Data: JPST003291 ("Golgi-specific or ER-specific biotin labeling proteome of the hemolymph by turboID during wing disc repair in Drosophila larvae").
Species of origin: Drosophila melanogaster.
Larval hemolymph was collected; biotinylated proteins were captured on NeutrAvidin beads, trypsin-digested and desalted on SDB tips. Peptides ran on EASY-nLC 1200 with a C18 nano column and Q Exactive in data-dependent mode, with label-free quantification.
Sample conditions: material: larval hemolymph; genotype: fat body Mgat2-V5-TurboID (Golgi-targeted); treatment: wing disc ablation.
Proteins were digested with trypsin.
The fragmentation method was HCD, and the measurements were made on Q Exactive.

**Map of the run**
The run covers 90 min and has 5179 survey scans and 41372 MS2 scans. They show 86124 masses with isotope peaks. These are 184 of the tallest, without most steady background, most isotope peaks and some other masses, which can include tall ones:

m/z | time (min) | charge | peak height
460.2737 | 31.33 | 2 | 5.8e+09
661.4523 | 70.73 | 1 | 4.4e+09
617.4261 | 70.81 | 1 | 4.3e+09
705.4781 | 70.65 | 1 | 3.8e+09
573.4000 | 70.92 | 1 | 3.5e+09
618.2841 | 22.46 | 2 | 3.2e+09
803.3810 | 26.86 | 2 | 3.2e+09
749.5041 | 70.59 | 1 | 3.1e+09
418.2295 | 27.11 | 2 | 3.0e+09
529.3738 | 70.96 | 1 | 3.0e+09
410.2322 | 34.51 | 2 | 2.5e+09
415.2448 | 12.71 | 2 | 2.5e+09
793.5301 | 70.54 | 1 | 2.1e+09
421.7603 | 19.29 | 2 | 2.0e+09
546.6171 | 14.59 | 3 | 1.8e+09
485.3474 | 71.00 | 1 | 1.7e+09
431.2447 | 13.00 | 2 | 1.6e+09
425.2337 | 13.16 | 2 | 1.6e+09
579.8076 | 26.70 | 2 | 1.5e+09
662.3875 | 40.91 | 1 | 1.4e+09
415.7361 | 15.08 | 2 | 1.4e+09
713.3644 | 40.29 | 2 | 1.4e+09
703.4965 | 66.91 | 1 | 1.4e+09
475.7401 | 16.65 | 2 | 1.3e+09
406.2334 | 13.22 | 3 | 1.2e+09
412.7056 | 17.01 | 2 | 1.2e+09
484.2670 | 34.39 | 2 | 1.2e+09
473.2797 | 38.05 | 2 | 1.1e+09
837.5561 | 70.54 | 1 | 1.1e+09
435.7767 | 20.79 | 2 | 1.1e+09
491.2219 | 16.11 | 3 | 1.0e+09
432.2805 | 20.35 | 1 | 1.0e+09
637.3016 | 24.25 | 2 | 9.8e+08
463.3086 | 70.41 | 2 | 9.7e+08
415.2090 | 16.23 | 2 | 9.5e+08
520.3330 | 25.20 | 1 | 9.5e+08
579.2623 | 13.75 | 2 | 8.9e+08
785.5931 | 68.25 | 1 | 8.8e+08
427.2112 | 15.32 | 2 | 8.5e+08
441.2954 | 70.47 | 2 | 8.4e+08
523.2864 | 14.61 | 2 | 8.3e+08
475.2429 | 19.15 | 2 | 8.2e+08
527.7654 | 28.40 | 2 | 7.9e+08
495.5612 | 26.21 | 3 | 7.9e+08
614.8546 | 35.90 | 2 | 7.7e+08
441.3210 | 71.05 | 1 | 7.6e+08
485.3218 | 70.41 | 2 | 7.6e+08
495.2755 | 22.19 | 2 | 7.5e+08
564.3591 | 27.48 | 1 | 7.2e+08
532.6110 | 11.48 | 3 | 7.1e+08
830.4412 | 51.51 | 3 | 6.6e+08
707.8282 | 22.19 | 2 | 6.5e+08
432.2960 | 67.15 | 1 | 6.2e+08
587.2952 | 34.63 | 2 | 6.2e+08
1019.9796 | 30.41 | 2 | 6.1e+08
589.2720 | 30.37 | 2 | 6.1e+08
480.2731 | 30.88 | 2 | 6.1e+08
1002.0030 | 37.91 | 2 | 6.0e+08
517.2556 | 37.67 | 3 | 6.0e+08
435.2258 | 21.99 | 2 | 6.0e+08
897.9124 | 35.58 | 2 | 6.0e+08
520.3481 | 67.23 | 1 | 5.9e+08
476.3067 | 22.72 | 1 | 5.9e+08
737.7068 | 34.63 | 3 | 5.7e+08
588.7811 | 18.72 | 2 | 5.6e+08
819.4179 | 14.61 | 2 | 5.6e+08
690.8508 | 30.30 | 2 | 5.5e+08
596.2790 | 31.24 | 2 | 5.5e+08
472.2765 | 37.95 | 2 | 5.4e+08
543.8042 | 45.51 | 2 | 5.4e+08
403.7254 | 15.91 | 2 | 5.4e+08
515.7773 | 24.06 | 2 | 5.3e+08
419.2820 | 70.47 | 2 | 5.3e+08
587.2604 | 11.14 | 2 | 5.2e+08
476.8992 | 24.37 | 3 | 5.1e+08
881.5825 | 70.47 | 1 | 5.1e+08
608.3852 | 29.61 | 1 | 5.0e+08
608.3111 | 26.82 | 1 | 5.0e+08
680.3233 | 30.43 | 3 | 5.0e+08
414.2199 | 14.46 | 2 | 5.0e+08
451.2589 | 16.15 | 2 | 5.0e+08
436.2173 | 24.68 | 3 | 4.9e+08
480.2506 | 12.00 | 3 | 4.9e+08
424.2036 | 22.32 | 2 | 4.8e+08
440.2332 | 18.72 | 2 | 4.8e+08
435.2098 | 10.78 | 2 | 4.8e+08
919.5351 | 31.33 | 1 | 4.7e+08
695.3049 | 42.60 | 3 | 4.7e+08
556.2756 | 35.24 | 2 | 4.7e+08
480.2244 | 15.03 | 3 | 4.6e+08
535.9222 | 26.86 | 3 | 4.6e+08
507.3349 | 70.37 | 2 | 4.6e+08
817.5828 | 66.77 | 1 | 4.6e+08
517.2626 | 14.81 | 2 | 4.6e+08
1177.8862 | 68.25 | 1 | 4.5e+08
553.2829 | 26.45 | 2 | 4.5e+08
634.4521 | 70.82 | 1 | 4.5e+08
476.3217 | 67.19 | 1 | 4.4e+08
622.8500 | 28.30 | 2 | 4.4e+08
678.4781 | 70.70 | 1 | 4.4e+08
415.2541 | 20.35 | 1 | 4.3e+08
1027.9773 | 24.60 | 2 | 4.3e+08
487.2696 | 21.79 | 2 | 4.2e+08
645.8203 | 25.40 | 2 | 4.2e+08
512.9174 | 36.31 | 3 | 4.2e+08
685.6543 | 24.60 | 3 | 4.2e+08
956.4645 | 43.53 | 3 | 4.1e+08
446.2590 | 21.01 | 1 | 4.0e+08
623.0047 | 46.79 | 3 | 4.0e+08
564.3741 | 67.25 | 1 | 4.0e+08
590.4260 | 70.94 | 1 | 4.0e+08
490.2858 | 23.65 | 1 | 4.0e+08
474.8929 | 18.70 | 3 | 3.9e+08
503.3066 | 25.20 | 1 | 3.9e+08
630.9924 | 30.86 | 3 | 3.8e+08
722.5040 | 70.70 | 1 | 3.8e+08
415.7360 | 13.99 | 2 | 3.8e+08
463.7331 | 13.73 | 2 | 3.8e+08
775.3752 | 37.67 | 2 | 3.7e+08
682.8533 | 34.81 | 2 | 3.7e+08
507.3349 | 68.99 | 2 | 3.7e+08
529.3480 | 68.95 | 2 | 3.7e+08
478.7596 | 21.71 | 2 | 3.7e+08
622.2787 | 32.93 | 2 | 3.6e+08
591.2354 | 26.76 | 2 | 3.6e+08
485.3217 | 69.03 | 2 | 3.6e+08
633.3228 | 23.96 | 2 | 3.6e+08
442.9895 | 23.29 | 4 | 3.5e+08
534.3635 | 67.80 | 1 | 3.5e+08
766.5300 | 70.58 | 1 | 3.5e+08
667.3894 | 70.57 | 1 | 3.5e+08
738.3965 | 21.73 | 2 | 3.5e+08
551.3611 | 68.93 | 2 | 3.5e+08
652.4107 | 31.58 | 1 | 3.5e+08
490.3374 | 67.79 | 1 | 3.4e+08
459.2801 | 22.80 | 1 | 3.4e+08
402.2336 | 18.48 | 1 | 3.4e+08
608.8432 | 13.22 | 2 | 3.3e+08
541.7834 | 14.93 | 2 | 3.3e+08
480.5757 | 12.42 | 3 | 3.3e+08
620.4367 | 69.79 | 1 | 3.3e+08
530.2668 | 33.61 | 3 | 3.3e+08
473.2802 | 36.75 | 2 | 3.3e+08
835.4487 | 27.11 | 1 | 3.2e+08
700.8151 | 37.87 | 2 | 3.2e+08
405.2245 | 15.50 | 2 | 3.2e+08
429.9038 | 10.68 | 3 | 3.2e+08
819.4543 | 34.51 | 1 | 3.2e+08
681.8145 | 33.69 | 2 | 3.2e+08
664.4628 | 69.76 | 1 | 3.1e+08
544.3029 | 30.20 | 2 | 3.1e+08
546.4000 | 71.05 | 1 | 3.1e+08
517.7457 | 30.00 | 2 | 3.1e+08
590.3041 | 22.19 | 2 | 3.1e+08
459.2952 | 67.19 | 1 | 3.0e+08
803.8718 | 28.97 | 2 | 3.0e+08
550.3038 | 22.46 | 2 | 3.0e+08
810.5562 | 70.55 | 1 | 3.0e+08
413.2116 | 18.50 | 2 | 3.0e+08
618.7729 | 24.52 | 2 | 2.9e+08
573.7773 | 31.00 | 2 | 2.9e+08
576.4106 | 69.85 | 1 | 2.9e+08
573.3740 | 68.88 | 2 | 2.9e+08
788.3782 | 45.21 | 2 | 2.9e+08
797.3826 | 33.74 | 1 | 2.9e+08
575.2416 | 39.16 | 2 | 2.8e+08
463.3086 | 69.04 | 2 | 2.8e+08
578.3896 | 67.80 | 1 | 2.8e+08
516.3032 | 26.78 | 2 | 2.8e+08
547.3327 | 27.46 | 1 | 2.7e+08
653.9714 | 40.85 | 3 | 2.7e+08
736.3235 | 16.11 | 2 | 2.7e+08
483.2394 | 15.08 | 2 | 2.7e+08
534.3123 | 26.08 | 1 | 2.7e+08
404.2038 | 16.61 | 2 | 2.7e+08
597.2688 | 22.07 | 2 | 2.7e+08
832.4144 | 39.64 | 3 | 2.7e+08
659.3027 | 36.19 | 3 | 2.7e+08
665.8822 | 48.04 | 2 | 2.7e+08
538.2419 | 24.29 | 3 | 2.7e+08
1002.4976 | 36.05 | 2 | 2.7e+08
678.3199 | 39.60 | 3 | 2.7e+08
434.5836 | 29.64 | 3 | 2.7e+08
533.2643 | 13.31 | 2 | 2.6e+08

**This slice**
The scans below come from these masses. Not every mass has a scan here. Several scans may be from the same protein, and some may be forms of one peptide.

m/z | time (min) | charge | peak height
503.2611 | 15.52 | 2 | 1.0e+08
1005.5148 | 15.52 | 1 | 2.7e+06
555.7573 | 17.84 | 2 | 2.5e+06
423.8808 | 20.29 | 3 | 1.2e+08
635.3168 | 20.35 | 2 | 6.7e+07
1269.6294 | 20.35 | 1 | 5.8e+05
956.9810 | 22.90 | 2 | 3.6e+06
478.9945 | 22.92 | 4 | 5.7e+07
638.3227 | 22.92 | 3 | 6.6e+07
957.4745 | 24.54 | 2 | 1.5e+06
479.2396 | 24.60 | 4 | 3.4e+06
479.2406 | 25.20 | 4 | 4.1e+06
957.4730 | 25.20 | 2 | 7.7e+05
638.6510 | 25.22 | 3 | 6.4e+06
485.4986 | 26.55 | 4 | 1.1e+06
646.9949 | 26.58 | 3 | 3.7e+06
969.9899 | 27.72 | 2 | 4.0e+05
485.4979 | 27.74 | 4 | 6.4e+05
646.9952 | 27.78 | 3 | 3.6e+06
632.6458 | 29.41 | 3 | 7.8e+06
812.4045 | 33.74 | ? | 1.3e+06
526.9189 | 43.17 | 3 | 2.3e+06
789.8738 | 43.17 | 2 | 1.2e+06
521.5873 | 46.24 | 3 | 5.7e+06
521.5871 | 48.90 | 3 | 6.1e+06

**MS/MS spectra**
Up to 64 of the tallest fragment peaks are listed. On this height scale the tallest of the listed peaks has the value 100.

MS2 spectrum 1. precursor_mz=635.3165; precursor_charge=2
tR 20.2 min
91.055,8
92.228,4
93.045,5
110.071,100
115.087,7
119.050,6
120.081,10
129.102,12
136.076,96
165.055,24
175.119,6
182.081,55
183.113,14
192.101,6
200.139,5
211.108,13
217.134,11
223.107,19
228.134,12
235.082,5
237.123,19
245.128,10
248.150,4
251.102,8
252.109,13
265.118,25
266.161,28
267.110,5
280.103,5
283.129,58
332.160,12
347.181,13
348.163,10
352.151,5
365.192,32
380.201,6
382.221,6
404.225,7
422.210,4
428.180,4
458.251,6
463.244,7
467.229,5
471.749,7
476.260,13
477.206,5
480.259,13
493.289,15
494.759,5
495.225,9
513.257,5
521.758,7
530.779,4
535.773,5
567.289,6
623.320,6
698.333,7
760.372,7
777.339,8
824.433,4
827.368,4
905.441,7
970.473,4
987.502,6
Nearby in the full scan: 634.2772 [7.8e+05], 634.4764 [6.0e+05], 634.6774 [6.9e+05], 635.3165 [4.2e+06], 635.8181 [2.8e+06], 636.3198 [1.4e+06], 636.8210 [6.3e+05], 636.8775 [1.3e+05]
Best candidate: LNHKPFSYTY
Certainty: secure, 99%
Close rivals: none in contention
Fragment ions:
m/z 110.07: imm(H)
m/z 120.08: imm(F)
m/z 136.08: imm(Y)
m/z 182.08: y1
m/z 200.14: a2
m/z 211.11: b2-NH3
m/z 217.13: int. PF-CO
m/z 223.11: int. SY-CO
m/z 228.13: b2
m/z 245.13: int. PF
m/z 251.10: int. SY
m/z 252.11: int. NH
m/z 265.12: y2-H2O
m/z 266.16: int. HK
m/z 283.13: y2
m/z 332.16: int. PFS
m/z 347.18: b3-H2O
m/z 348.16: b3-NH3
m/z 352.15: int. SYT
m/z 365.19: b3
m/z 380.20: int. NHK
m/z 428.18: y3-H2O
m/z 476.26: b4-NH3
m/z 493.29: b4
m/z 495.23: int. PFSY
m/z 521.76: y8++
m/z 535.77: b9-H2O++
m/z 777.34: y6
m/z 824.43: b7
m/z 905.44: y7
m/z 970.47: b8-NH3
m/z 987.50: b8

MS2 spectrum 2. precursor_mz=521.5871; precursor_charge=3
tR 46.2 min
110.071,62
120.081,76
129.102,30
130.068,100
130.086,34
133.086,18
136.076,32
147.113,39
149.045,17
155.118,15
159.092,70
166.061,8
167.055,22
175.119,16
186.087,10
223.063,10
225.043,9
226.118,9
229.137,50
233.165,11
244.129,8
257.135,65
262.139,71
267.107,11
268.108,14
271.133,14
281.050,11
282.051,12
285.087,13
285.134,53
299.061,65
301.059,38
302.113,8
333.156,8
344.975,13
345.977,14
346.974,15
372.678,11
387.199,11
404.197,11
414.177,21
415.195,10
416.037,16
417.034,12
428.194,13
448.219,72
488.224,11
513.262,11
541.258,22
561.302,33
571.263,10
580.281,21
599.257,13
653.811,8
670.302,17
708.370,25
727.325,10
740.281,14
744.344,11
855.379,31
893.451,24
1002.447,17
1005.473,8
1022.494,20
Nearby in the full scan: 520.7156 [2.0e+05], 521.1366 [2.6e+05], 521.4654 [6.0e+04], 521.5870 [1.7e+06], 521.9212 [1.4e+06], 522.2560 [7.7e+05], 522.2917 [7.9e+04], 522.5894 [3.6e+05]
Best candidate: (+26)-MVFHEGQFLWDK
Certainty: favoured, 65%
Close rivals: none of these, outside chance, 35%
Fragment ions:
m/z 110.07: imm(H)
m/z 120.08: imm(F)
m/z 129.10: y1-H2O
m/z 130.07: a1
m/z 130.09: y1-NH3
m/z 147.11: y1
m/z 159.09: imm(W)
m/z 186.09: int. GQ
m/z 229.14: a2
m/z 244.13: y2-H2O
m/z 257.14: b2
m/z 262.14: y2
m/z 267.11: int. HE
m/z 271.13: b4++
m/z 285.13: int. FH
m/z 302.11: int. WD
m/z 333.16: int. GQF
m/z 404.20: b3
m/z 414.18: int. FHE
m/z 415.20: int. LWD
m/z 428.19: b7++
m/z 448.22: y3
m/z 513.26: a4
m/z 541.26: b4
m/z 561.30: y4
m/z 580.28: y9++
m/z 653.81: y10++
m/z 670.30: b5
m/z 708.37: y5
m/z 727.33: b6
m/z 855.38: b7
m/z 893.45: y7
m/z 1002.45: b8
m/z 1005.47: y8-NH3
m/z 1022.49: y8

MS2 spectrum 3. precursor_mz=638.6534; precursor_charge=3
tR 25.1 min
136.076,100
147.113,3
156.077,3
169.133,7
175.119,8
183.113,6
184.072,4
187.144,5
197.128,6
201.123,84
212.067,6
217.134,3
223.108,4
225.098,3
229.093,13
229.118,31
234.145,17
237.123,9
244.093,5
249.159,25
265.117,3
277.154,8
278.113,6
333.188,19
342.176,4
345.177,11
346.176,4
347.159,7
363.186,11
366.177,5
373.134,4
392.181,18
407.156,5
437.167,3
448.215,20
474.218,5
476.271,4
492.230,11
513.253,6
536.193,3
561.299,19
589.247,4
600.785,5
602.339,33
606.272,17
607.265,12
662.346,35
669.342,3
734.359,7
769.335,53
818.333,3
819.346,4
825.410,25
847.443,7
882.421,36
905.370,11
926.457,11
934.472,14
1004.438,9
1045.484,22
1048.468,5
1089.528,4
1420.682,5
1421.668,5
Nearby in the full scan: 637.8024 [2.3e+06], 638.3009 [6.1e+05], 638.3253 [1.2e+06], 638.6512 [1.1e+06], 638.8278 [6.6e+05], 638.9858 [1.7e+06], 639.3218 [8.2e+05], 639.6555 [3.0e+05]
Best candidate: LN(deam)HKPFSYTYTIDSAR
Certainty: probable, 95%
Close rivals: none in contention
Fragment ions:
m/z 136.08: imm(Y)
m/z 175.12: y1
m/z 201.12: a2
m/z 229.12: b2
m/z 237.12: int. YT-CO
m/z 265.12: int. YT
m/z 333.19: y3
m/z 366.18: b3
m/z 448.22: y4
m/z 561.30: y5
m/z 662.35: y6
m/z 926.46: y8
m/z 1089.53: b9
m/z 1420.68: y12

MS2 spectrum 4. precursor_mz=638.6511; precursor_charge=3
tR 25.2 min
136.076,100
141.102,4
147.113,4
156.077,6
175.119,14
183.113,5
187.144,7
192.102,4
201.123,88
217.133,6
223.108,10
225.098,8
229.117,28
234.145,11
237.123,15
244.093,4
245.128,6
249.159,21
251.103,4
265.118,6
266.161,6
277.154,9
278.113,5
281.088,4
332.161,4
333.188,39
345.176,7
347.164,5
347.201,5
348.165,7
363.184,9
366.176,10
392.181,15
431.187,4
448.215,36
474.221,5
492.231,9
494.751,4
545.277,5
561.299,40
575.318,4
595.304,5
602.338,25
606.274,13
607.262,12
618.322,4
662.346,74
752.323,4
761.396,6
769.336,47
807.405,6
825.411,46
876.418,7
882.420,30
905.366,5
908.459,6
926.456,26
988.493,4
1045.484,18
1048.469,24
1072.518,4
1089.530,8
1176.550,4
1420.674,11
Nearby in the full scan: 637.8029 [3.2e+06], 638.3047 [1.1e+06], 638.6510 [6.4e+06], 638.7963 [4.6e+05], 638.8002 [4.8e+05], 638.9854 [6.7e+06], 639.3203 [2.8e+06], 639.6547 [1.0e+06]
Same precursor as scan 3 and at about the same time. The peaks in common include that scan's b9, y1, y3, y4, y5, y6, y8 and y12.
Best candidate: LN(deam)HKPFSYTYTIDSAR
Certainty: secure, 98%
Close rivals: none in contention
Fragment ions:
m/z 136.08: imm(Y)
m/z 175.12: y1
m/z 201.12: a2
m/z 217.13: int. PF-CO
m/z 223.11: int. SY-CO
m/z 229.12: b2
m/z 237.12: int. YT-CO
m/z 245.13: int. PF
m/z 251.10: int. SY
m/z 265.12: int. YT
m/z 266.16: int. HK
m/z 332.16: int. PFS
m/z 333.19: y3
m/z 348.17: b3-H2O
m/z 366.18: b3
m/z 431.19: y4-NH3
m/z 448.22: y4
m/z 494.75: b8++
m/z 545.28: b9++
m/z 561.30: y5
m/z 662.35: y6
m/z 926.46: y8
m/z 988.49: b8
m/z 1072.52: b9-NH3
m/z 1089.53: b9
m/z 1176.55: y10
m/z 1420.67: y12

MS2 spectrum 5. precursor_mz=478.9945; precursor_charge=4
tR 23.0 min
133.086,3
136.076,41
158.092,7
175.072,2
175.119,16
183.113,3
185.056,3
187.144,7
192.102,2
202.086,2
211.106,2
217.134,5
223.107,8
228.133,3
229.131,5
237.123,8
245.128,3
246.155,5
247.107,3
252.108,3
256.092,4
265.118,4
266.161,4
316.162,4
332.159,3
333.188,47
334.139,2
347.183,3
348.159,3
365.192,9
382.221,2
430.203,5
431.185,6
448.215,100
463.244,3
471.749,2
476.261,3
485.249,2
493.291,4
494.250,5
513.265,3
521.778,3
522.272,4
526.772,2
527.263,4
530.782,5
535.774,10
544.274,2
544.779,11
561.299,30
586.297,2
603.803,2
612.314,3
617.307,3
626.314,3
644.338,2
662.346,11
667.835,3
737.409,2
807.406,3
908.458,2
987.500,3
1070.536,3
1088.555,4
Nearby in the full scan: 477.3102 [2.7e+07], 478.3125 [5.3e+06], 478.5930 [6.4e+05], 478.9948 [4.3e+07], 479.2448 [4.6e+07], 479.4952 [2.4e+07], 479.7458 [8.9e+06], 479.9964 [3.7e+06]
Against scan 4, the neutral mass is about 0.98 Da lighter. Shared peaks include scan 4's y1, y3, y4, y5 and y6. Moved by the same mass, divided by the ion's charge: that scan's b2 to 228.13, b3 to 365.19, b8 to 987.50, b8++ to 494.25, b9 to 1088.56.
Best candidate: LNHKPFSYTYTIDSAR
Certainty: secure, 99%
Close rivals: none in contention
Fragment ions:
m/z 136.08: imm(Y)
m/z 158.09: y1-NH3
m/z 175.12: y1
m/z 211.11: b2-NH3
m/z 217.13: int. PF-CO
m/z 228.13: b2
m/z 229.13: y2-NH3
m/z 237.12: int. YT-CO
m/z 245.13: int. PF
m/z 246.16: y2
m/z 247.11: int. YT-H2O
m/z 252.11: int. NH
m/z 265.12: int. YT
m/z 266.16: int. HK
m/z 316.16: y3-NH3
m/z 332.16: int. PFS
m/z 333.19: y3
m/z 347.18: b3-H2O
m/z 365.19: b3
m/z 430.20: y4-H2O
m/z 431.19: y4-NH3
m/z 448.22: y4
m/z 476.26: b4-NH3
m/z 485.25: b8-H2O++
m/z 493.29: b4
m/z 494.25: b8++
m/z 535.77: b9-H2O++
m/z 544.27: y5-NH3
m/z 544.78: b9++
m/z 561.30: y5
m/z 617.31: b10-H2O++
m/z 626.31: b10++
m/z 644.34: y6-H2O
m/z 662.35: y6
m/z 667.84: b11-H2O++
m/z 737.41: b6
m/z 807.41: b7-NH3
m/z 987.50: b8
m/z 1070.54: b9-H2O
m/z 1088.56: b9

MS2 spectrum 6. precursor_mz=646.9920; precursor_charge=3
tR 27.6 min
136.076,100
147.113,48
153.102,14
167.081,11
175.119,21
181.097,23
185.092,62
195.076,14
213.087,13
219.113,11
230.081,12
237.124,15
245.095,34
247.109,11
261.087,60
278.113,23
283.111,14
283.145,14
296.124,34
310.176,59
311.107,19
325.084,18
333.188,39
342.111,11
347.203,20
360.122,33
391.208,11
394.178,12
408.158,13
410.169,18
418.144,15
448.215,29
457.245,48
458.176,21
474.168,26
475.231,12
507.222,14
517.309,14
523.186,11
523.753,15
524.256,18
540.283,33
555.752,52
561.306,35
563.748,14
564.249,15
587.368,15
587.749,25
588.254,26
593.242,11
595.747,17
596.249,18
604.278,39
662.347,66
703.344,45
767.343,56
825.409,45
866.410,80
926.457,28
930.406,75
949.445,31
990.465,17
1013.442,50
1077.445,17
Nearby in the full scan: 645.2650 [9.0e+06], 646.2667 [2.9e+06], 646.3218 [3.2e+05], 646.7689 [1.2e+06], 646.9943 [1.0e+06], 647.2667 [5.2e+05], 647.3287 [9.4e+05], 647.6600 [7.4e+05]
Against scan 5, this peptide measures about 26.01 Da heavier. The peaks in common include scan 5's y1, y3, y4 and y6. Moved by the same mass: that scan's b3 to 391.21.
Best candidate: (+26)-LNHKPFSYTYTIDSAR
Certainty: favoured, 65%
Close rivals: none of these, outside chance, 35%
Fragment ions:
m/z 136.08: imm(Y)
m/z 175.12: y1
m/z 237.12: b2-NH3
m/z 333.19: y3
m/z 391.21: b3
m/z 448.22: y4
m/z 662.35: y6
m/z 825.41: y7
m/z 926.46: y8

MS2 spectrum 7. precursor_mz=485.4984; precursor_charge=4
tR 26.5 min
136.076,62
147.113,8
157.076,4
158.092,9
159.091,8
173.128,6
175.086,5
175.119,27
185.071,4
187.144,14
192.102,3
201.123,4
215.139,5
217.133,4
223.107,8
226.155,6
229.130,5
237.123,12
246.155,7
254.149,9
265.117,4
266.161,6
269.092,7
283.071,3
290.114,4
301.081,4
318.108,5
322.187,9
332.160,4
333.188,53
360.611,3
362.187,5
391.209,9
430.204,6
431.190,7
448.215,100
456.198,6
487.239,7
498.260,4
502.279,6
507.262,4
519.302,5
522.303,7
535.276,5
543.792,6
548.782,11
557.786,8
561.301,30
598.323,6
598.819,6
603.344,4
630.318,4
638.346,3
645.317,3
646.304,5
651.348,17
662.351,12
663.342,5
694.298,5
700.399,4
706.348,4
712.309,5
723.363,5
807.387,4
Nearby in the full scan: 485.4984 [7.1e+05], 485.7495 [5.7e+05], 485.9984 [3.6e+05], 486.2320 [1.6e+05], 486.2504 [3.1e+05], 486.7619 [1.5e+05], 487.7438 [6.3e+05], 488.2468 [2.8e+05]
Against scan 5, this peptide measures about 26.02 Da heavier. Recurring here: scan 5's y1, y2, y3, y4, y5 and y6. Shifted by that mass, divided by the ion's charge: scan 5's b2 to 254.15, b3 to 391.21, b4 to 519.30, b8++ to 507.26, b9++ to 557.79.
Best candidate: (+26)-LNHKPFSYTYTIDSAR
Certainty: probable, 90%
Close rivals: none in contention
Fragment ions:
m/z 136.08: imm(Y)
m/z 158.09: y1-NH3
m/z 175.12: y1
m/z 187.14: int. TI-CO
m/z 215.14: int. TI
m/z 226.16: a2
m/z 229.13: y2-NH3
m/z 237.12: b2-NH3
m/z 246.16: y2
m/z 254.15: b2
m/z 265.12: int. YT
m/z 266.16: int. HK
m/z 332.16: int. PFS
m/z 333.19: y3
m/z 391.21: b3
m/z 430.20: y4-H2O
m/z 431.19: y4-NH3
m/z 448.22: y4
m/z 498.26: b8-H2O++
m/z 502.28: b4-NH3
m/z 507.26: b8++
m/z 519.30: b4
m/z 548.78: b9-H2O++
m/z 557.79: b9++
m/z 561.30: y5
m/z 630.32: b10-H2O++
m/z 645.32: y6-NH3
m/z 662.35: y6

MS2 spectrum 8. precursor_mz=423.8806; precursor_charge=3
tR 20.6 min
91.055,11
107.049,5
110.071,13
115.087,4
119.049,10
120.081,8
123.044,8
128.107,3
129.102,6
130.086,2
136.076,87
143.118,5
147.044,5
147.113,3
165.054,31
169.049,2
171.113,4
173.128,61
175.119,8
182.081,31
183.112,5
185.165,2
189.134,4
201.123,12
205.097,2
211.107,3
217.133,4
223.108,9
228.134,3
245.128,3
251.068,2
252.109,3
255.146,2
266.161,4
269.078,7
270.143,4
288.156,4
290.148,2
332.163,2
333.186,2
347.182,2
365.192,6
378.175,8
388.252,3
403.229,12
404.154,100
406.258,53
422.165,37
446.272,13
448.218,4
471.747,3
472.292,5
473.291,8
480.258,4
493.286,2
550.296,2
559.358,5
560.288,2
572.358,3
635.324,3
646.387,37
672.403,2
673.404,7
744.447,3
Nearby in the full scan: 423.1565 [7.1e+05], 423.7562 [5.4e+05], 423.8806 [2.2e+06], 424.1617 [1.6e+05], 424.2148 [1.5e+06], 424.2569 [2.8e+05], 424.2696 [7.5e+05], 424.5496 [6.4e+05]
Same neutral mass as scan 1, in a different charge state and at about the same time. The peaks in common include that scan's b2, b3, b4 and y1.
Best candidate: LNHKPFSYTY
Certainty: uncertain, 55%
Close rivals: none of these, uncertain, 45%
Fragment ions:
m/z 110.07: imm(H)
m/z 120.08: imm(F)
m/z 136.08: imm(Y)
m/z 182.08: y1
m/z 211.11: b2-NH3
m/z 228.13: b2
m/z 332.16: int. PFS
m/z 347.18: b3-H2O
m/z 365.19: b3
m/z 493.29: b4

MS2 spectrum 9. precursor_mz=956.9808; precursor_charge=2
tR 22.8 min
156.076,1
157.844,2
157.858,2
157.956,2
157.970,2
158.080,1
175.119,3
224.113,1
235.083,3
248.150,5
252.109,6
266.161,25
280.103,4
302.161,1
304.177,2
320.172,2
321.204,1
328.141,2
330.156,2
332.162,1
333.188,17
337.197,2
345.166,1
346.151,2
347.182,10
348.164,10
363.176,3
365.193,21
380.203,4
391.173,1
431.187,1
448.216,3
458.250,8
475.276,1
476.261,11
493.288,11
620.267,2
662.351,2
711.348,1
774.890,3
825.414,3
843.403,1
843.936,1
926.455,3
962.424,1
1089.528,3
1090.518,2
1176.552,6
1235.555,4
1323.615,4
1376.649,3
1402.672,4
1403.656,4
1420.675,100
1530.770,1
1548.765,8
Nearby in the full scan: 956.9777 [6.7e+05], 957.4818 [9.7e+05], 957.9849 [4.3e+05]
Same neutral mass as scan 5, in a different charge state and at about the same time. The peaks in common include that scan's b3, b4, y1, y3, y4 and y6.
Best candidate: LNHKPFSYTYTIDSAR
Certainty: secure, 99%
Close rivals: none in contention
Fragment ions:
m/z 175.12: y1
m/z 224.11: int. NH-CO
m/z 252.11: int. NH
m/z 266.16: int. HK
m/z 332.16: int. PFS
m/z 333.19: y3
m/z 337.20: a3
m/z 347.18: b3-H2O
m/z 348.16: b3-NH3
m/z 365.19: b3
m/z 380.20: int. NHK
m/z 431.19: y4-NH3
m/z 448.22: y4
m/z 475.28: b4-H2O
m/z 476.26: b4-NH3
m/z 493.29: b4
m/z 662.35: y6
m/z 774.89: y13++
m/z 825.41: y7
m/z 843.40: y14++
m/z 926.46: y8
m/z 1089.53: y9
m/z 1176.55: y10
m/z 1323.62: y11
m/z 1402.67: y12-H2O
m/z 1403.66: y12-NH3
m/z 1420.68: y12
m/z 1530.77: y13-H2O
m/z 1548.77: y13

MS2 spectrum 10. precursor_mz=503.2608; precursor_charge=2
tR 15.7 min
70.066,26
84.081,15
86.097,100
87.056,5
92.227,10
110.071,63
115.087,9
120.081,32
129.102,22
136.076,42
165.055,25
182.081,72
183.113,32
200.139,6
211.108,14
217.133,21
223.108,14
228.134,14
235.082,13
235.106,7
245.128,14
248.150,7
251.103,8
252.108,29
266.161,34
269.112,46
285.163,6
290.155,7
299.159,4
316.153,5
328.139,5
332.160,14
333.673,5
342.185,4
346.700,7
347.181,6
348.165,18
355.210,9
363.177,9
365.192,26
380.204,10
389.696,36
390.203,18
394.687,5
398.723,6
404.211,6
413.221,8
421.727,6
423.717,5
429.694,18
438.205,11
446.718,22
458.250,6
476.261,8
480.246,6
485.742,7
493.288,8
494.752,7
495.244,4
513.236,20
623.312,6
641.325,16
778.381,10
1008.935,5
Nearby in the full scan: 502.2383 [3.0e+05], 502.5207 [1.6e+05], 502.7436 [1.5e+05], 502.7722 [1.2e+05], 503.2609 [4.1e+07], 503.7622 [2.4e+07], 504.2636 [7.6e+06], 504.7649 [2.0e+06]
Relative to scan 1, the neutral mass is about 264.11 Da lighter. Recurring here: scan 1's b2, b3, b4 and y1. Shifted by that mass, divided by the ion's charge: that scan's y6 to 513.24 (y4 here), y7 to 641.33 (y5 here), y8++ to 389.70 (y6++ here).
Best candidate: LNHKPFSY
Certainty: secure, 99%
Close rivals: none in contention
Fragment ions:
m/z 70.07: imm(P)
m/z 84.08: imm(K-NH3)
m/z 86.10: imm(L/I)
m/z 87.06: imm(N)
m/z 110.07: imm(H)
m/z 120.08: imm(F)
m/z 136.08: imm(Y)
m/z 182.08: y1
m/z 200.14: a2
m/z 211.11: b2-NH3
m/z 217.13: int. PF-CO
m/z 228.13: b2
m/z 235.11: int. FS
m/z 245.13: int. PF
m/z 251.10: y2-H2O
m/z 252.11: int. NH
m/z 266.16: int. HK
m/z 269.11: y2
m/z 332.16: int. PFS
m/z 347.18: b3-H2O
m/z 348.17: b3-NH3
m/z 365.19: b3
m/z 380.20: int. NHK
m/z 389.70: y6++
m/z 404.21: b7-NH3++
m/z 438.21: y7-NH3++
m/z 446.72: y7++
m/z 476.26: b4-NH3
m/z 493.29: b4
m/z 494.75: precursor-NH3++
m/z 513.24: y4
m/z 623.31: y5-H2O
m/z 641.33: y5
m/z 778.38: y6

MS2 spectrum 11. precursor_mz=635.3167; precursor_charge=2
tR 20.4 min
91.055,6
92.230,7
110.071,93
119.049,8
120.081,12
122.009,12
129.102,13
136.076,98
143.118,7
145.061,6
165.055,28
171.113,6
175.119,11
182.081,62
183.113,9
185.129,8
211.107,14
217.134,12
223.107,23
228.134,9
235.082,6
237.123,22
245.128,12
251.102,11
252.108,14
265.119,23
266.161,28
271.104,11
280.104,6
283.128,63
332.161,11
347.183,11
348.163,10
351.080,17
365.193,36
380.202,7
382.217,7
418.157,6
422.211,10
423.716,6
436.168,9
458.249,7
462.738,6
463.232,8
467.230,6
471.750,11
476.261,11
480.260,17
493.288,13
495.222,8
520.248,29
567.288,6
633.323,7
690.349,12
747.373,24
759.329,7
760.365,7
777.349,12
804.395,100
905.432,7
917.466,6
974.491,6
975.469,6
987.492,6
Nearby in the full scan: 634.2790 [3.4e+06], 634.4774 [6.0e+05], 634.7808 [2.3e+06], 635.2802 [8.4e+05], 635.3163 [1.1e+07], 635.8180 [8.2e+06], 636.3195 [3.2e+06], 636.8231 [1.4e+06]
The same precursor as scan 1 and at about the same time. Shared peaks include that scan's b2, b3, b4, y1, y2, y6 and y7.
Best candidate: LNHKPFSYTY
Certainty: secure, 99%
Close rivals: none in contention
Fragment ions:
m/z 110.07: imm(H)
m/z 120.08: imm(F)
m/z 136.08: imm(Y)
m/z 182.08: y1
m/z 211.11: b2-NH3
m/z 217.13: int. PF-CO
m/z 223.11: int. SY-CO
m/z 228.13: b2
m/z 245.13: int. PF
m/z 251.10: int. SY
m/z 252.11: int. NH
m/z 265.12: y2-H2O
m/z 266.16: int. HK
m/z 283.13: y2
m/z 332.16: int. PFS
m/z 347.18: b3-H2O
m/z 348.16: b3-NH3
m/z 365.19: b3
m/z 380.20: int. NHK
m/z 476.26: b4-NH3
m/z 493.29: b4
m/z 495.22: int. PFSY
m/z 759.33: y6-H2O
m/z 777.35: y6
m/z 905.43: y7

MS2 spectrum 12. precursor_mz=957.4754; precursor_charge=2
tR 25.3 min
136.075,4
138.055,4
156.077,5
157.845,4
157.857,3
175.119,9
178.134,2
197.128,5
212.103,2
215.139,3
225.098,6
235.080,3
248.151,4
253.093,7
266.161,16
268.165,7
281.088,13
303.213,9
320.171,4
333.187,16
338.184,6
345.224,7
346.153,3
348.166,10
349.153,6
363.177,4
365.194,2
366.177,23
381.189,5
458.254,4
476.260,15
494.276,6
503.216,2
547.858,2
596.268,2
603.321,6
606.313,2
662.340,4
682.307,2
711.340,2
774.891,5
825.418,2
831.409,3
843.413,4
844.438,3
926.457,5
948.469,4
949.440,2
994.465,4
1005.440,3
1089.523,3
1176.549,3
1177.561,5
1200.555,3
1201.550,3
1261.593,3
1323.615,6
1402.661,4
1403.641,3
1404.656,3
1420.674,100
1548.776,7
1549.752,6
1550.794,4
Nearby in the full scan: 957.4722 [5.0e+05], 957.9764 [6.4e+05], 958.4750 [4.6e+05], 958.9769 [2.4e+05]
The same neutral mass as scan 3, at another charge and at about the same time. Recurring here: that scan's b3, b9, y1, y3, y6, y8 and y12.
Best candidate: LN(deam)HKPFSYTYTIDSAR
Certainty: probable, 95%
Close rivals: none in contention
Fragment ions:
m/z 136.08: imm(Y)
m/z 175.12: y1
m/z 197.13: int. TI-H2O
m/z 215.14: int. TI
m/z 225.10: int. N(deam)H-CO
m/z 253.09: int. N(deam)H
m/z 266.16: int. HK
m/z 333.19: y3
m/z 338.18: a3
m/z 348.17: b3-H2O
m/z 349.15: b3-NH3
m/z 366.18: b3
m/z 381.19: int. N(deam)HK
m/z 476.26: b4-H2O
m/z 494.28: b4
m/z 596.27: int. PFSYT
m/z 662.34: y6
m/z 774.89: y13++
m/z 825.42: b7
m/z 843.41: y14++
m/z 926.46: y8
m/z 948.47: precursor-H2O++
m/z 1089.52: b9
m/z 1176.55: y10
m/z 1323.62: y11
m/z 1402.66: y12-H2O
m/z 1403.64: y12-NH3
m/z 1404.66: y12-NH3 M+1
m/z 1420.67: y12
m/z 1548.78: y13

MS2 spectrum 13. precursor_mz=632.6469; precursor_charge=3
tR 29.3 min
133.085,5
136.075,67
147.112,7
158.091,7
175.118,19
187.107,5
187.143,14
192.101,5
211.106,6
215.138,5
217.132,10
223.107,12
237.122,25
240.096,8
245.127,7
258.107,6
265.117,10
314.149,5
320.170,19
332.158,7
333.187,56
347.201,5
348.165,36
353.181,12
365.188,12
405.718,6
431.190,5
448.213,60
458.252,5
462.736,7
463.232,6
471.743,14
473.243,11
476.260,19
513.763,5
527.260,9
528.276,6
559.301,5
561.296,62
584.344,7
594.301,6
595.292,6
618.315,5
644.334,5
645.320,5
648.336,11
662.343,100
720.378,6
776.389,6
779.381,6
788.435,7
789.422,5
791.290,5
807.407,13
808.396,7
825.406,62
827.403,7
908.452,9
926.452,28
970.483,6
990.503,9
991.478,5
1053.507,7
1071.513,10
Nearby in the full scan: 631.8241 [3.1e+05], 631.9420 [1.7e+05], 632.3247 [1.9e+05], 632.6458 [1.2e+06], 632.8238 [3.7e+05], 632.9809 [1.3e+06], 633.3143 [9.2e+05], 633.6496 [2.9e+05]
Best candidate: LN(-nh3)HKPFSYTYTIDSAR
Certainty: uncertain, 40%
Close rivals: none of these, uncertain, 60%
Fragment ions:
m/z 136.08: imm(Y)
m/z 158.09: y1-NH3
m/z 175.12: y1
m/z 187.14: int. TI-CO
m/z 211.11: b2
m/z 215.14: int. TI
m/z 217.13: int. PF-CO
m/z 237.12: int. YT-CO
m/z 245.13: int. PF
m/z 265.12: int. YT
m/z 314.15: int. PFS-H2O
m/z 320.17: a3
m/z 332.16: int. PFS
m/z 333.19: y3
m/z 348.17: b3
m/z 431.19: y4-NH3
m/z 448.21: y4
m/z 458.25: b4-H2O
m/z 476.26: b4
m/z 527.26: b9-H2O++
m/z 561.30: y5
m/z 644.33: y6-H2O
m/z 645.32: y6-NH3
m/z 662.34: y6
m/z 720.38: b6
m/z 807.41: b7
m/z 825.41: y7
m/z 926.45: y8
m/z 1053.51: b9-H2O
m/z 1071.51: b9

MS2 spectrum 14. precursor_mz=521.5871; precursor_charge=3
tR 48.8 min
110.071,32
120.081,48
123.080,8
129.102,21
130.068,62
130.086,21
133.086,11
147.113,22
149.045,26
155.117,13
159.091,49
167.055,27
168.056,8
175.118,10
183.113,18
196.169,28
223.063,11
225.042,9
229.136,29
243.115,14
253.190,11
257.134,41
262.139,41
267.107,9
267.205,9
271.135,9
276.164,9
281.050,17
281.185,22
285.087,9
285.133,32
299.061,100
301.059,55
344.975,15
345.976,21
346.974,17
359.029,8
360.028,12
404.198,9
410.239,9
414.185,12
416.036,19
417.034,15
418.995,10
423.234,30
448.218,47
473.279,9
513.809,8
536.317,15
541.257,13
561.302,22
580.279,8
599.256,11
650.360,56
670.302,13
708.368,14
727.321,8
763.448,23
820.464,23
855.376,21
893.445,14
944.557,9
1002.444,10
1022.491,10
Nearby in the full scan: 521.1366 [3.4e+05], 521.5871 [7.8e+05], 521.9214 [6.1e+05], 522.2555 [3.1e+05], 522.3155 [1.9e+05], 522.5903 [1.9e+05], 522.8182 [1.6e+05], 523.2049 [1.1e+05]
Best candidate: (+26)-MVFHEGQFLWDK
Certainty: favoured, 75%
Close rivals: none of these, outside chance, 25%
Fragment ions:
m/z 110.07: imm(H)
m/z 120.08: imm(F)
m/z 129.10: y1-H2O
m/z 130.07: a1
m/z 130.09: y1-NH3
m/z 147.11: y1
m/z 159.09: imm(W)
m/z 229.14: a2
m/z 257.13: b2
m/z 262.14: y2
m/z 267.11: int. HE
m/z 271.14: b4++
m/z 285.13: int. FH
m/z 404.20: b3
m/z 448.22: y3
m/z 541.26: b4
m/z 561.30: y4
m/z 580.28: y9++
m/z 670.30: b5
m/z 708.37: y5
m/z 727.32: b6
m/z 855.38: b7
m/z 893.45: y7
m/z 1002.44: b8
m/z 1022.49: y8

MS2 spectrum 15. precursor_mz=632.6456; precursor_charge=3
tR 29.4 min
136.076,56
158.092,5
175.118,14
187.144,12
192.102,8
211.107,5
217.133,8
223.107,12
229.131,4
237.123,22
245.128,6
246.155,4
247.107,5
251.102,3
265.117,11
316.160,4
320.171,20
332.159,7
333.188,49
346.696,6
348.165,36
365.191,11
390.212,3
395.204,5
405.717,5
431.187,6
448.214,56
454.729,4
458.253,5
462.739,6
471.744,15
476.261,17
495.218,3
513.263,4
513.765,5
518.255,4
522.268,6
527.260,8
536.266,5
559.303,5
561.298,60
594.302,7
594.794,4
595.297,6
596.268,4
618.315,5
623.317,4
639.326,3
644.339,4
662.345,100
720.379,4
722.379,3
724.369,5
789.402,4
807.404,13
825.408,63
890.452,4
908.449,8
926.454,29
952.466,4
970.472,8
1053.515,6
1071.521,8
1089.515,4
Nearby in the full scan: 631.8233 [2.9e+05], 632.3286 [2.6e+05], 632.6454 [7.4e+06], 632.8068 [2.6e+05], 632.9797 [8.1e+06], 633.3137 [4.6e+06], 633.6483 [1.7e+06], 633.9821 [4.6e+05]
Best candidate: LN(-nh3)HKPFSYTYTIDSAR
Certainty: uncertain, 40%
Close rivals: none of these, uncertain, 60%
Fragment ions:
m/z 136.08: imm(Y)
m/z 158.09: y1-NH3
m/z 175.12: y1
m/z 211.11: b2
m/z 217.13: int. PF-CO
m/z 223.11: int. SY-CO
m/z 229.13: y2-NH3
m/z 237.12: int. YT-CO
m/z 245.13: int. PF
m/z 246.16: y2
m/z 247.11: int. YT-H2O
m/z 251.10: int. SY
m/z 265.12: int. YT
m/z 316.16: y3-NH3
m/z 320.17: a3
m/z 332.16: int. PFS
m/z 333.19: y3
m/z 348.17: b3
m/z 395.20: b7-H2O++
m/z 431.19: y4-NH3
m/z 448.21: y4
m/z 454.73: y8-H2O++
m/z 458.25: b4-H2O
m/z 476.26: b4
m/z 495.22: int. PFSY
m/z 527.26: b9-H2O++
m/z 536.27: b9++
m/z 561.30: y5
m/z 596.27: int. PFSYT
m/z 644.34: y6-H2O
m/z 662.35: y6
m/z 720.38: b6
m/z 789.40: b7-H2O
m/z 825.41: y7
m/z 908.45: y8-H2O
m/z 926.45: y8
m/z 952.47: b8-H2O
m/z 970.47: b8
m/z 1053.52: b9-H2O
m/z 1071.52: b9
m/z 1089.52: y9

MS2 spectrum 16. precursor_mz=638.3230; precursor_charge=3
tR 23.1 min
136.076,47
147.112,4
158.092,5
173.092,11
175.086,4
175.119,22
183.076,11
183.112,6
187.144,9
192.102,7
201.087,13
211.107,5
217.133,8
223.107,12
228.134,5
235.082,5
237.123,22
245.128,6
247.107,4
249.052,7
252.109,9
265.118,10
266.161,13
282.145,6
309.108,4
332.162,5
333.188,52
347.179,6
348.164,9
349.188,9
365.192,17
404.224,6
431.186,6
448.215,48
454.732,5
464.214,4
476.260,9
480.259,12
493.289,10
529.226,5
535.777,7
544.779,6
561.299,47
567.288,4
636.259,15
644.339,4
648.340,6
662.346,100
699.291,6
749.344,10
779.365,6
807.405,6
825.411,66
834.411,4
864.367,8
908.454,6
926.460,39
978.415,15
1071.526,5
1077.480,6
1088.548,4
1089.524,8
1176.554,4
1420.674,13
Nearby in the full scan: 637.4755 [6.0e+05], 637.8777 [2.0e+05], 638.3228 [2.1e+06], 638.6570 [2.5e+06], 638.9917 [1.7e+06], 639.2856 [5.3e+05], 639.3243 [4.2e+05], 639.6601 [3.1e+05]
The same neutral mass as scan 9, in a different charge state and at about the same time. Recurring here: scan 9's y3, y4, y6, y7, y8, y9, y10 and y12.
Best candidate: LNHKPFSYTYTIDSAR
Certainty: secure, 99%
Close rivals: none in contention
Fragment ions:
m/z 136.08: imm(Y)
m/z 158.09: y1-NH3
m/z 175.12: y1
m/z 211.11: b2-NH3
m/z 217.13: int. PF-CO
m/z 228.13: b2
m/z 237.12: int. YT-CO
m/z 245.13: int. PF
m/z 247.11: int. YT-H2O
m/z 252.11: int. NH
m/z 265.12: int. YT
m/z 266.16: int. HK
m/z 332.16: int. PFS
m/z 333.19: y3
m/z 347.18: b3-H2O
m/z 348.16: b3-NH3
m/z 365.19: b3
m/z 431.19: y4-NH3
m/z 448.22: y4
m/z 454.73: y8-H2O++
m/z 476.26: b4-NH3
m/z 493.29: b4
m/z 529.23: int. YTYT
m/z 535.78: b9-H2O++
m/z 544.78: b9++
m/z 561.30: y5
m/z 644.34: y6-H2O
m/z 662.35: y6
m/z 825.41: y7
m/z 834.41: b14++
m/z 908.45: y8-H2O
m/z 926.46: y8
m/z 1071.53: b9-NH3
m/z 1088.55: b9
m/z 1089.52: y9
m/z 1176.55: y10
m/z 1420.67: y12

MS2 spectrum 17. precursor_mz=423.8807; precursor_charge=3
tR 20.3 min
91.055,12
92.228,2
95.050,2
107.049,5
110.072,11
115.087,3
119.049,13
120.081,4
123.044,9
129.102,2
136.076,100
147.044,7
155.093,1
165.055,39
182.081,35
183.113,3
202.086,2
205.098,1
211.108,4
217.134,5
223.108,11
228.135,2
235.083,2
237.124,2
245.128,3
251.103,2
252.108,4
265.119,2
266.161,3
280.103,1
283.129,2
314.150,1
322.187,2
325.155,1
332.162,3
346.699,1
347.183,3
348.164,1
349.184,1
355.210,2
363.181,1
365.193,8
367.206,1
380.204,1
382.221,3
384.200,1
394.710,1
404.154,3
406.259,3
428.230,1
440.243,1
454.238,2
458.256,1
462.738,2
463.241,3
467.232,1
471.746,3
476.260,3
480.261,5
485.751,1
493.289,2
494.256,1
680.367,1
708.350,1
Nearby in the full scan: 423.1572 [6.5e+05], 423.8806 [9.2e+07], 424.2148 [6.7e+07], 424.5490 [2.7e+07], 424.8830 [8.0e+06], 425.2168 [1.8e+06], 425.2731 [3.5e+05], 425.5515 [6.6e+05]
The same neutral mass as scan 11, in a different charge state and at about the same time. Shared peaks include that scan's b2, b3, b4, y1 and y2.
Best candidate: LNHKPFSYTY
Certainty: secure, 98%
Close rivals: none in contention
Fragment ions:
m/z 110.07: imm(H)
m/z 120.08: imm(F)
m/z 136.08: imm(Y)
m/z 182.08: y1
m/z 211.11: b2-NH3
m/z 217.13: int. PF-CO
m/z 223.11: int. SY-CO
m/z 228.14: b2
m/z 245.13: int. PF
m/z 251.10: int. SY
m/z 252.11: int. NH
m/z 265.12: y2-H2O
m/z 266.16: int. HK
m/z 283.13: y2
m/z 314.15: int. PFS-H2O
m/z 332.16: int. PFS
m/z 347.18: b3-H2O
m/z 348.16: b3-NH3
m/z 365.19: b3
m/z 380.20: int. NHK
m/z 476.26: b4-NH3
m/z 493.29: b4
m/z 494.26: b8++

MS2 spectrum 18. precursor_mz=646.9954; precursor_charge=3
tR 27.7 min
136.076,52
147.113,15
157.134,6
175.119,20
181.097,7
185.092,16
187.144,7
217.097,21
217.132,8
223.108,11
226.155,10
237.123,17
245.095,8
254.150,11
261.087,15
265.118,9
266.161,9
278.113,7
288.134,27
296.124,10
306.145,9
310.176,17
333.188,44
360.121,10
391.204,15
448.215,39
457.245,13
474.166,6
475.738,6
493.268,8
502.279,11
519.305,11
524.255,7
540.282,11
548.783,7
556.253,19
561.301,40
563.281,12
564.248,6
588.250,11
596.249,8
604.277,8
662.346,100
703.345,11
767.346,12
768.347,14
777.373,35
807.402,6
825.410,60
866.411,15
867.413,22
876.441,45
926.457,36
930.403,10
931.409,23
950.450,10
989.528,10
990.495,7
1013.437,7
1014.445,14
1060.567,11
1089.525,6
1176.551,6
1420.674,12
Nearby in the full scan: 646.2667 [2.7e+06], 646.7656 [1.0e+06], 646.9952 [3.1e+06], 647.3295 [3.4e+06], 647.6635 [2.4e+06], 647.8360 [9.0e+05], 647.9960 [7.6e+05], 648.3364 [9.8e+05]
Same neutral mass as scan 7, at another charge. The peaks in common include scan 7's b2, b4, y1, y3, y4, y5 and y6.
Best candidate: (+26)-LNHKPFSYTYTIDSAR
Certainty: probable, 85%
Close rivals: none of these, outside chance, 15%
Fragment ions:
m/z 136.08: imm(Y)
m/z 175.12: y1
m/z 226.16: a2
m/z 237.12: b2-NH3
m/z 254.15: b2
m/z 265.12: int. YT
m/z 266.16: int. HK
m/z 333.19: y3
m/z 448.22: y4
m/z 502.28: b4-NH3
m/z 519.31: b4
m/z 548.78: b9-H2O++
m/z 561.30: y5
m/z 662.35: y6
m/z 807.40: y7-H2O
m/z 825.41: y7
m/z 926.46: y8
m/z 1089.53: y9
m/z 1176.55: y10
m/z 1420.67: y12

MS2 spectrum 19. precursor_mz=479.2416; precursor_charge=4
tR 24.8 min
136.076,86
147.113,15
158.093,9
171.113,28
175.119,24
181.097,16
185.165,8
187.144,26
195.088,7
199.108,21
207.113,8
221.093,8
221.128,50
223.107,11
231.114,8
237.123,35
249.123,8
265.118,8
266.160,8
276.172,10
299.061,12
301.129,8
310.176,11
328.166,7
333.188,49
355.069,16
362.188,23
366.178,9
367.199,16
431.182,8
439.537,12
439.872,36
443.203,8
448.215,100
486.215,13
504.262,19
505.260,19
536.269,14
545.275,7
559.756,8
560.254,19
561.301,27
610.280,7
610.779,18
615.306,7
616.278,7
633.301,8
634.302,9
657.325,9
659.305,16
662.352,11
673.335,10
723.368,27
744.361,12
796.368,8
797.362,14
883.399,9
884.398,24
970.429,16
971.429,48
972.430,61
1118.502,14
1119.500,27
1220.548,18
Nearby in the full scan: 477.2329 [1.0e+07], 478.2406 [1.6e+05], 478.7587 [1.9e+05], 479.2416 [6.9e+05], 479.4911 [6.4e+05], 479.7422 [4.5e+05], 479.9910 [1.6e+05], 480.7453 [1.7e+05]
The same neutral mass as scan 12, in a different charge state and at about the same time. The peaks in common include scan 12's b3, y1, y3 and y6.
Best candidate: LN(deam)HKPFSYTYTIDSAR
Certainty: probable, 85%
Close rivals: none of these, outside chance, 15%
Fragment ions:
m/z 136.08: imm(Y)
m/z 158.09: y1-NH3
m/z 175.12: y1
m/z 333.19: y3
m/z 366.18: b3
m/z 448.22: y4
m/z 536.27: b9-H2O++
m/z 545.28: b9++
m/z 561.30: y5
m/z 662.35: y6

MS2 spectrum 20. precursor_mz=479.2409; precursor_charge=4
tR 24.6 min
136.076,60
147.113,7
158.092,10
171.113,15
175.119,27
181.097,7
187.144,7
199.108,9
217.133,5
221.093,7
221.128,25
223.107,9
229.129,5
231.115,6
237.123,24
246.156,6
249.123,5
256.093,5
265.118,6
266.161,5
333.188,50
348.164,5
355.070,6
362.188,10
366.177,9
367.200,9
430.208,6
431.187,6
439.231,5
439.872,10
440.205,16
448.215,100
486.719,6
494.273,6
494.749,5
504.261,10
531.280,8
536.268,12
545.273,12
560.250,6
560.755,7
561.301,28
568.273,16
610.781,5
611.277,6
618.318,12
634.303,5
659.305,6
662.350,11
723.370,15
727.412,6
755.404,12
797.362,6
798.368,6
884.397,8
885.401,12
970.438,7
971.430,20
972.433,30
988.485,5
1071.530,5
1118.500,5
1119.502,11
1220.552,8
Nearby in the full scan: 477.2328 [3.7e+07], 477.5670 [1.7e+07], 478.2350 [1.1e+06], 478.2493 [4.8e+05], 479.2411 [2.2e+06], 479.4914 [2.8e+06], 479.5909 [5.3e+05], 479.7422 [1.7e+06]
Same neutral mass as scan 12, in a different charge state. The peaks in common include that scan's b3, b4, y1, y3 and y6.
Best candidate: LN(deam)HKPFSYTYTIDSAR
Certainty: probable, 95%
Close rivals: none in contention
Fragment ions:
m/z 136.08: imm(Y)
m/z 158.09: y1-NH3
m/z 175.12: y1
m/z 229.13: y2-NH3
m/z 237.12: int. YT-CO
m/z 246.16: y2
m/z 265.12: int. YT
m/z 266.16: int. HK
m/z 333.19: y3
m/z 348.16: b3-H2O
m/z 366.18: b3
m/z 430.21: y4-H2O
m/z 431.19: y4-NH3
m/z 448.22: y4
m/z 494.27: b4
m/z 494.75: b8++
m/z 536.27: b9-H2O++
m/z 545.27: b9++
m/z 561.30: y5
m/z 662.35: y6
m/z 988.49: b8
m/z 1071.53: b9-H2O

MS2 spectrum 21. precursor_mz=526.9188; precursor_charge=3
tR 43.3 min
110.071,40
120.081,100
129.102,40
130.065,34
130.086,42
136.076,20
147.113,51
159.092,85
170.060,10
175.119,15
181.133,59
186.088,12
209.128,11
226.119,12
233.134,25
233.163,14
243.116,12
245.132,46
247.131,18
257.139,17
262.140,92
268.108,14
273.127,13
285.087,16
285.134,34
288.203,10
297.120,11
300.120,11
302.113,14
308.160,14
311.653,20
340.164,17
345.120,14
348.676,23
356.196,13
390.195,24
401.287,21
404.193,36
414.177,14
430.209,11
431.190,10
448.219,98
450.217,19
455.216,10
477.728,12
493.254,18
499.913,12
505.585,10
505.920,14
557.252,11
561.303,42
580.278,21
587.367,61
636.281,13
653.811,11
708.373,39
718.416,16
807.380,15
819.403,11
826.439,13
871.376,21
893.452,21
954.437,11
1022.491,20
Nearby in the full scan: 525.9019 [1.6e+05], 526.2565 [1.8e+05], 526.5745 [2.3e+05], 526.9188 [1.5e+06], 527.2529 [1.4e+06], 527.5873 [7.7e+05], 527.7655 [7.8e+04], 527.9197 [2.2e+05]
Best candidate: (+26)-M(ox)VFHEGQFLWDK
Certainty: probable, 85%
Close rivals: none of these, outside chance, 15%
Fragment ions:
m/z 110.07: imm(H)
m/z 120.08: imm(F)
m/z 129.10: y1-H2O
m/z 130.09: y1-NH3
m/z 147.11: y1
m/z 159.09: imm(W)
m/z 186.09: int. GQ
m/z 209.13: b2-CH4SO
m/z 245.13: a2
m/z 257.14: int. FH-CO
m/z 262.14: y2
m/z 273.13: b2
m/z 285.13: int. FH
m/z 302.11: int. WD
m/z 356.20: b3-CH4SO
m/z 414.18: int. FHE
m/z 430.21: y3-H2O
m/z 431.19: y3-NH3
m/z 448.22: y3
m/z 493.25: b4-CH4SO
m/z 505.59: precursor-CH4SO+++
m/z 505.92: precursor-CH4SO+++ M+1
m/z 557.25: b4
m/z 561.30: y4
m/z 580.28: y9++
m/z 653.81: y10++
m/z 708.37: y5
m/z 807.38: b7-CH4SO
m/z 819.40: y6-NH3
m/z 871.38: b7
m/z 893.45: y7
m/z 1022.49: y8

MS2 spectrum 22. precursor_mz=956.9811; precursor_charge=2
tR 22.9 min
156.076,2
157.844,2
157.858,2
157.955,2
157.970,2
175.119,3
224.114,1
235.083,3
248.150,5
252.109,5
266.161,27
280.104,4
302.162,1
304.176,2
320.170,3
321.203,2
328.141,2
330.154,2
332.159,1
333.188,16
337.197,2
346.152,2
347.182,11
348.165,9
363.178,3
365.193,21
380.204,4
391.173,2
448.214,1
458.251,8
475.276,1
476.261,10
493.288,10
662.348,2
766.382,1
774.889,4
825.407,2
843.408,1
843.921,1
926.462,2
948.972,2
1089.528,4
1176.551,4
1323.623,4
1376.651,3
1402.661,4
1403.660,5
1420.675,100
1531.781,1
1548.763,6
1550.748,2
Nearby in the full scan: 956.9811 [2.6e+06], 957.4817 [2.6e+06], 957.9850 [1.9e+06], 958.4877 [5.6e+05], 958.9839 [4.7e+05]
Same neutral mass as scan 16, in a different charge state and at about the same time. Shared peaks include that scan's y3, y4, y6, y7, y8, y9, y10 and y12.
Best candidate: LNHKPFSYTYTIDSAR
Certainty: secure, 99%
Close rivals: none in contention
Fragment ions:
m/z 175.12: y1
m/z 224.11: int. NH-CO
m/z 252.11: int. NH
m/z 266.16: int. HK
m/z 332.16: int. PFS
m/z 333.19: y3
m/z 337.20: a3
m/z 347.18: b3-H2O
m/z 348.17: b3-NH3
m/z 365.19: b3
m/z 380.20: int. NHK
m/z 448.21: y4
m/z 475.28: b4-H2O
m/z 476.26: b4-NH3
m/z 493.29: b4
m/z 662.35: y6
m/z 766.38: y13-NH3++
m/z 774.89: y13++
m/z 825.41: y7
m/z 926.46: y8
m/z 1089.53: y9
m/z 1176.55: y10
m/z 1323.62: y11
m/z 1402.66: y12-H2O
m/z 1403.66: y12-H2O M+1
m/z 1420.68: y12
m/z 1548.76: y13

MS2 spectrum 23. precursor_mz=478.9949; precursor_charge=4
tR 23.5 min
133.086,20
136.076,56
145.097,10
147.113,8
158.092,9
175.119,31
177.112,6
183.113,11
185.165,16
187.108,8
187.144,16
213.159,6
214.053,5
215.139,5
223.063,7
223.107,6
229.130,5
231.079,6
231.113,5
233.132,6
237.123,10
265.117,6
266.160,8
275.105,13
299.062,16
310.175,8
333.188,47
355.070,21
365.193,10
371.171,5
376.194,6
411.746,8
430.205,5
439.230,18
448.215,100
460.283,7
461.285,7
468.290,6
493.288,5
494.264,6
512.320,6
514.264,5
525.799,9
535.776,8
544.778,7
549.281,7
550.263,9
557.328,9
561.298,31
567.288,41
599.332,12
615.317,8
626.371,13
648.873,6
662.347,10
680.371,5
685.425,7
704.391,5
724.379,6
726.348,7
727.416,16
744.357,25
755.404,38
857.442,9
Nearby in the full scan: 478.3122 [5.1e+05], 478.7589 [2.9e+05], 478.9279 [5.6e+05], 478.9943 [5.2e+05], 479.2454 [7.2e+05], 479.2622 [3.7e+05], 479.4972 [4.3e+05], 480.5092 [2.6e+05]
The same precursor as scan 5. The peaks in common include scan 5's b3, b4, b9++, y1, y3, y4, y5 and y6.
Best candidate: LNHKPFSYTYTIDSAR
Certainty: secure, 99%
Close rivals: none in contention
Fragment ions:
m/z 136.08: imm(Y)
m/z 158.09: y1-NH3
m/z 175.12: y1
m/z 229.13: y2-NH3
m/z 333.19: y3
m/z 365.19: b3
m/z 430.21: y4-H2O
m/z 448.22: y4
m/z 493.29: b4
m/z 535.78: b9-H2O++
m/z 544.78: b9++
m/z 561.30: y5
m/z 662.35: y6
m/z 724.38: b12-H2O++

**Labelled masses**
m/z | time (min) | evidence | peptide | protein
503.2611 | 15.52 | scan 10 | LNHKPFSY | Lsp1alpha
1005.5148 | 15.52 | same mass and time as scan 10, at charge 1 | LNHKPFSY | Lsp1alpha
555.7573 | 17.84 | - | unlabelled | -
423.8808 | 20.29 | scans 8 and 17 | LNHKPFSYTY | Lsp1alpha
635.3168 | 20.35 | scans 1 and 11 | LNHKPFSYTY | Lsp1alpha
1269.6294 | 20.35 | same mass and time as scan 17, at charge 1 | LNHKPFSYTY | Lsp1alpha
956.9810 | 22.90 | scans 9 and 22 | LNHKPFSYTYTIDSAR | Lsp1alpha
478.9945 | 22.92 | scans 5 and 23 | LNHKPFSYTYTIDSAR | Lsp1alpha
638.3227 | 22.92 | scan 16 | LNHKPFSYTYTIDSAR | Lsp1alpha
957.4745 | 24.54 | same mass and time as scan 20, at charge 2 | LN(deam)HKPFSYTYTIDSAR | Lsp1alpha
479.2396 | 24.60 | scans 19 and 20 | LN(deam)HKPFSYTYTIDSAR | Lsp1alpha
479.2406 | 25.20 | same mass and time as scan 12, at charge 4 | LN(deam)HKPFSYTYTIDSAR | Lsp1alpha
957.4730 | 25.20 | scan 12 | LN(deam)HKPFSYTYTIDSAR | Lsp1alpha
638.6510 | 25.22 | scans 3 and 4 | LN(deam)HKPFSYTYTIDSAR | Lsp1alpha
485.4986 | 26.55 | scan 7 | (+26)-LNHKPFSYTYTIDSAR | Lsp1alpha
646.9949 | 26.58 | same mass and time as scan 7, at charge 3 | (+26)-LNHKPFSYTYTIDSAR | Lsp1alpha
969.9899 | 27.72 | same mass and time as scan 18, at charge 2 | (+26)-LNHKPFSYTYTIDSAR | Lsp1alpha
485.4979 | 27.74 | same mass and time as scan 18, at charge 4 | (+26)-LNHKPFSYTYTIDSAR | Lsp1alpha
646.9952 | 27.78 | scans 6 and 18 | (+26)-LNHKPFSYTYTIDSAR | Lsp1alpha
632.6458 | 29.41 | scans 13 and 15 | LN(-nh3)HKPFSYTYTIDSAR (only a guess) | Lsp1alpha, if the peptide is right
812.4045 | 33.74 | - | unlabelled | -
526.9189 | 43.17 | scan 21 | (+26)-M(ox)VFHEGQFLWDK | Lsp1alpha
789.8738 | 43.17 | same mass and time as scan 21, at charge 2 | (+26)-M(ox)VFHEGQFLWDK | Lsp1alpha
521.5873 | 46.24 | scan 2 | (+26)-MVFHEGQFLWDK (uncertain) | Lsp1alpha, if the peptide is right
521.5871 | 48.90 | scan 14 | (+26)-MVFHEGQFLWDK (uncertain) | Lsp1alpha, if the peptide is right

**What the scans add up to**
- Scans 1, 3, 4, 5, 7, 9, 10, 11, 12, 16, 17, 18, 19, 20, 21, 22 and 23: 4 peptides of Larval serum protein 1 alpha chain (Lsp1alpha, P11995). These scans cover residues 572-583 and 592-607 of its 816 residues. Scans 2, 6, 8, 13, 14 and 15 may belong here too.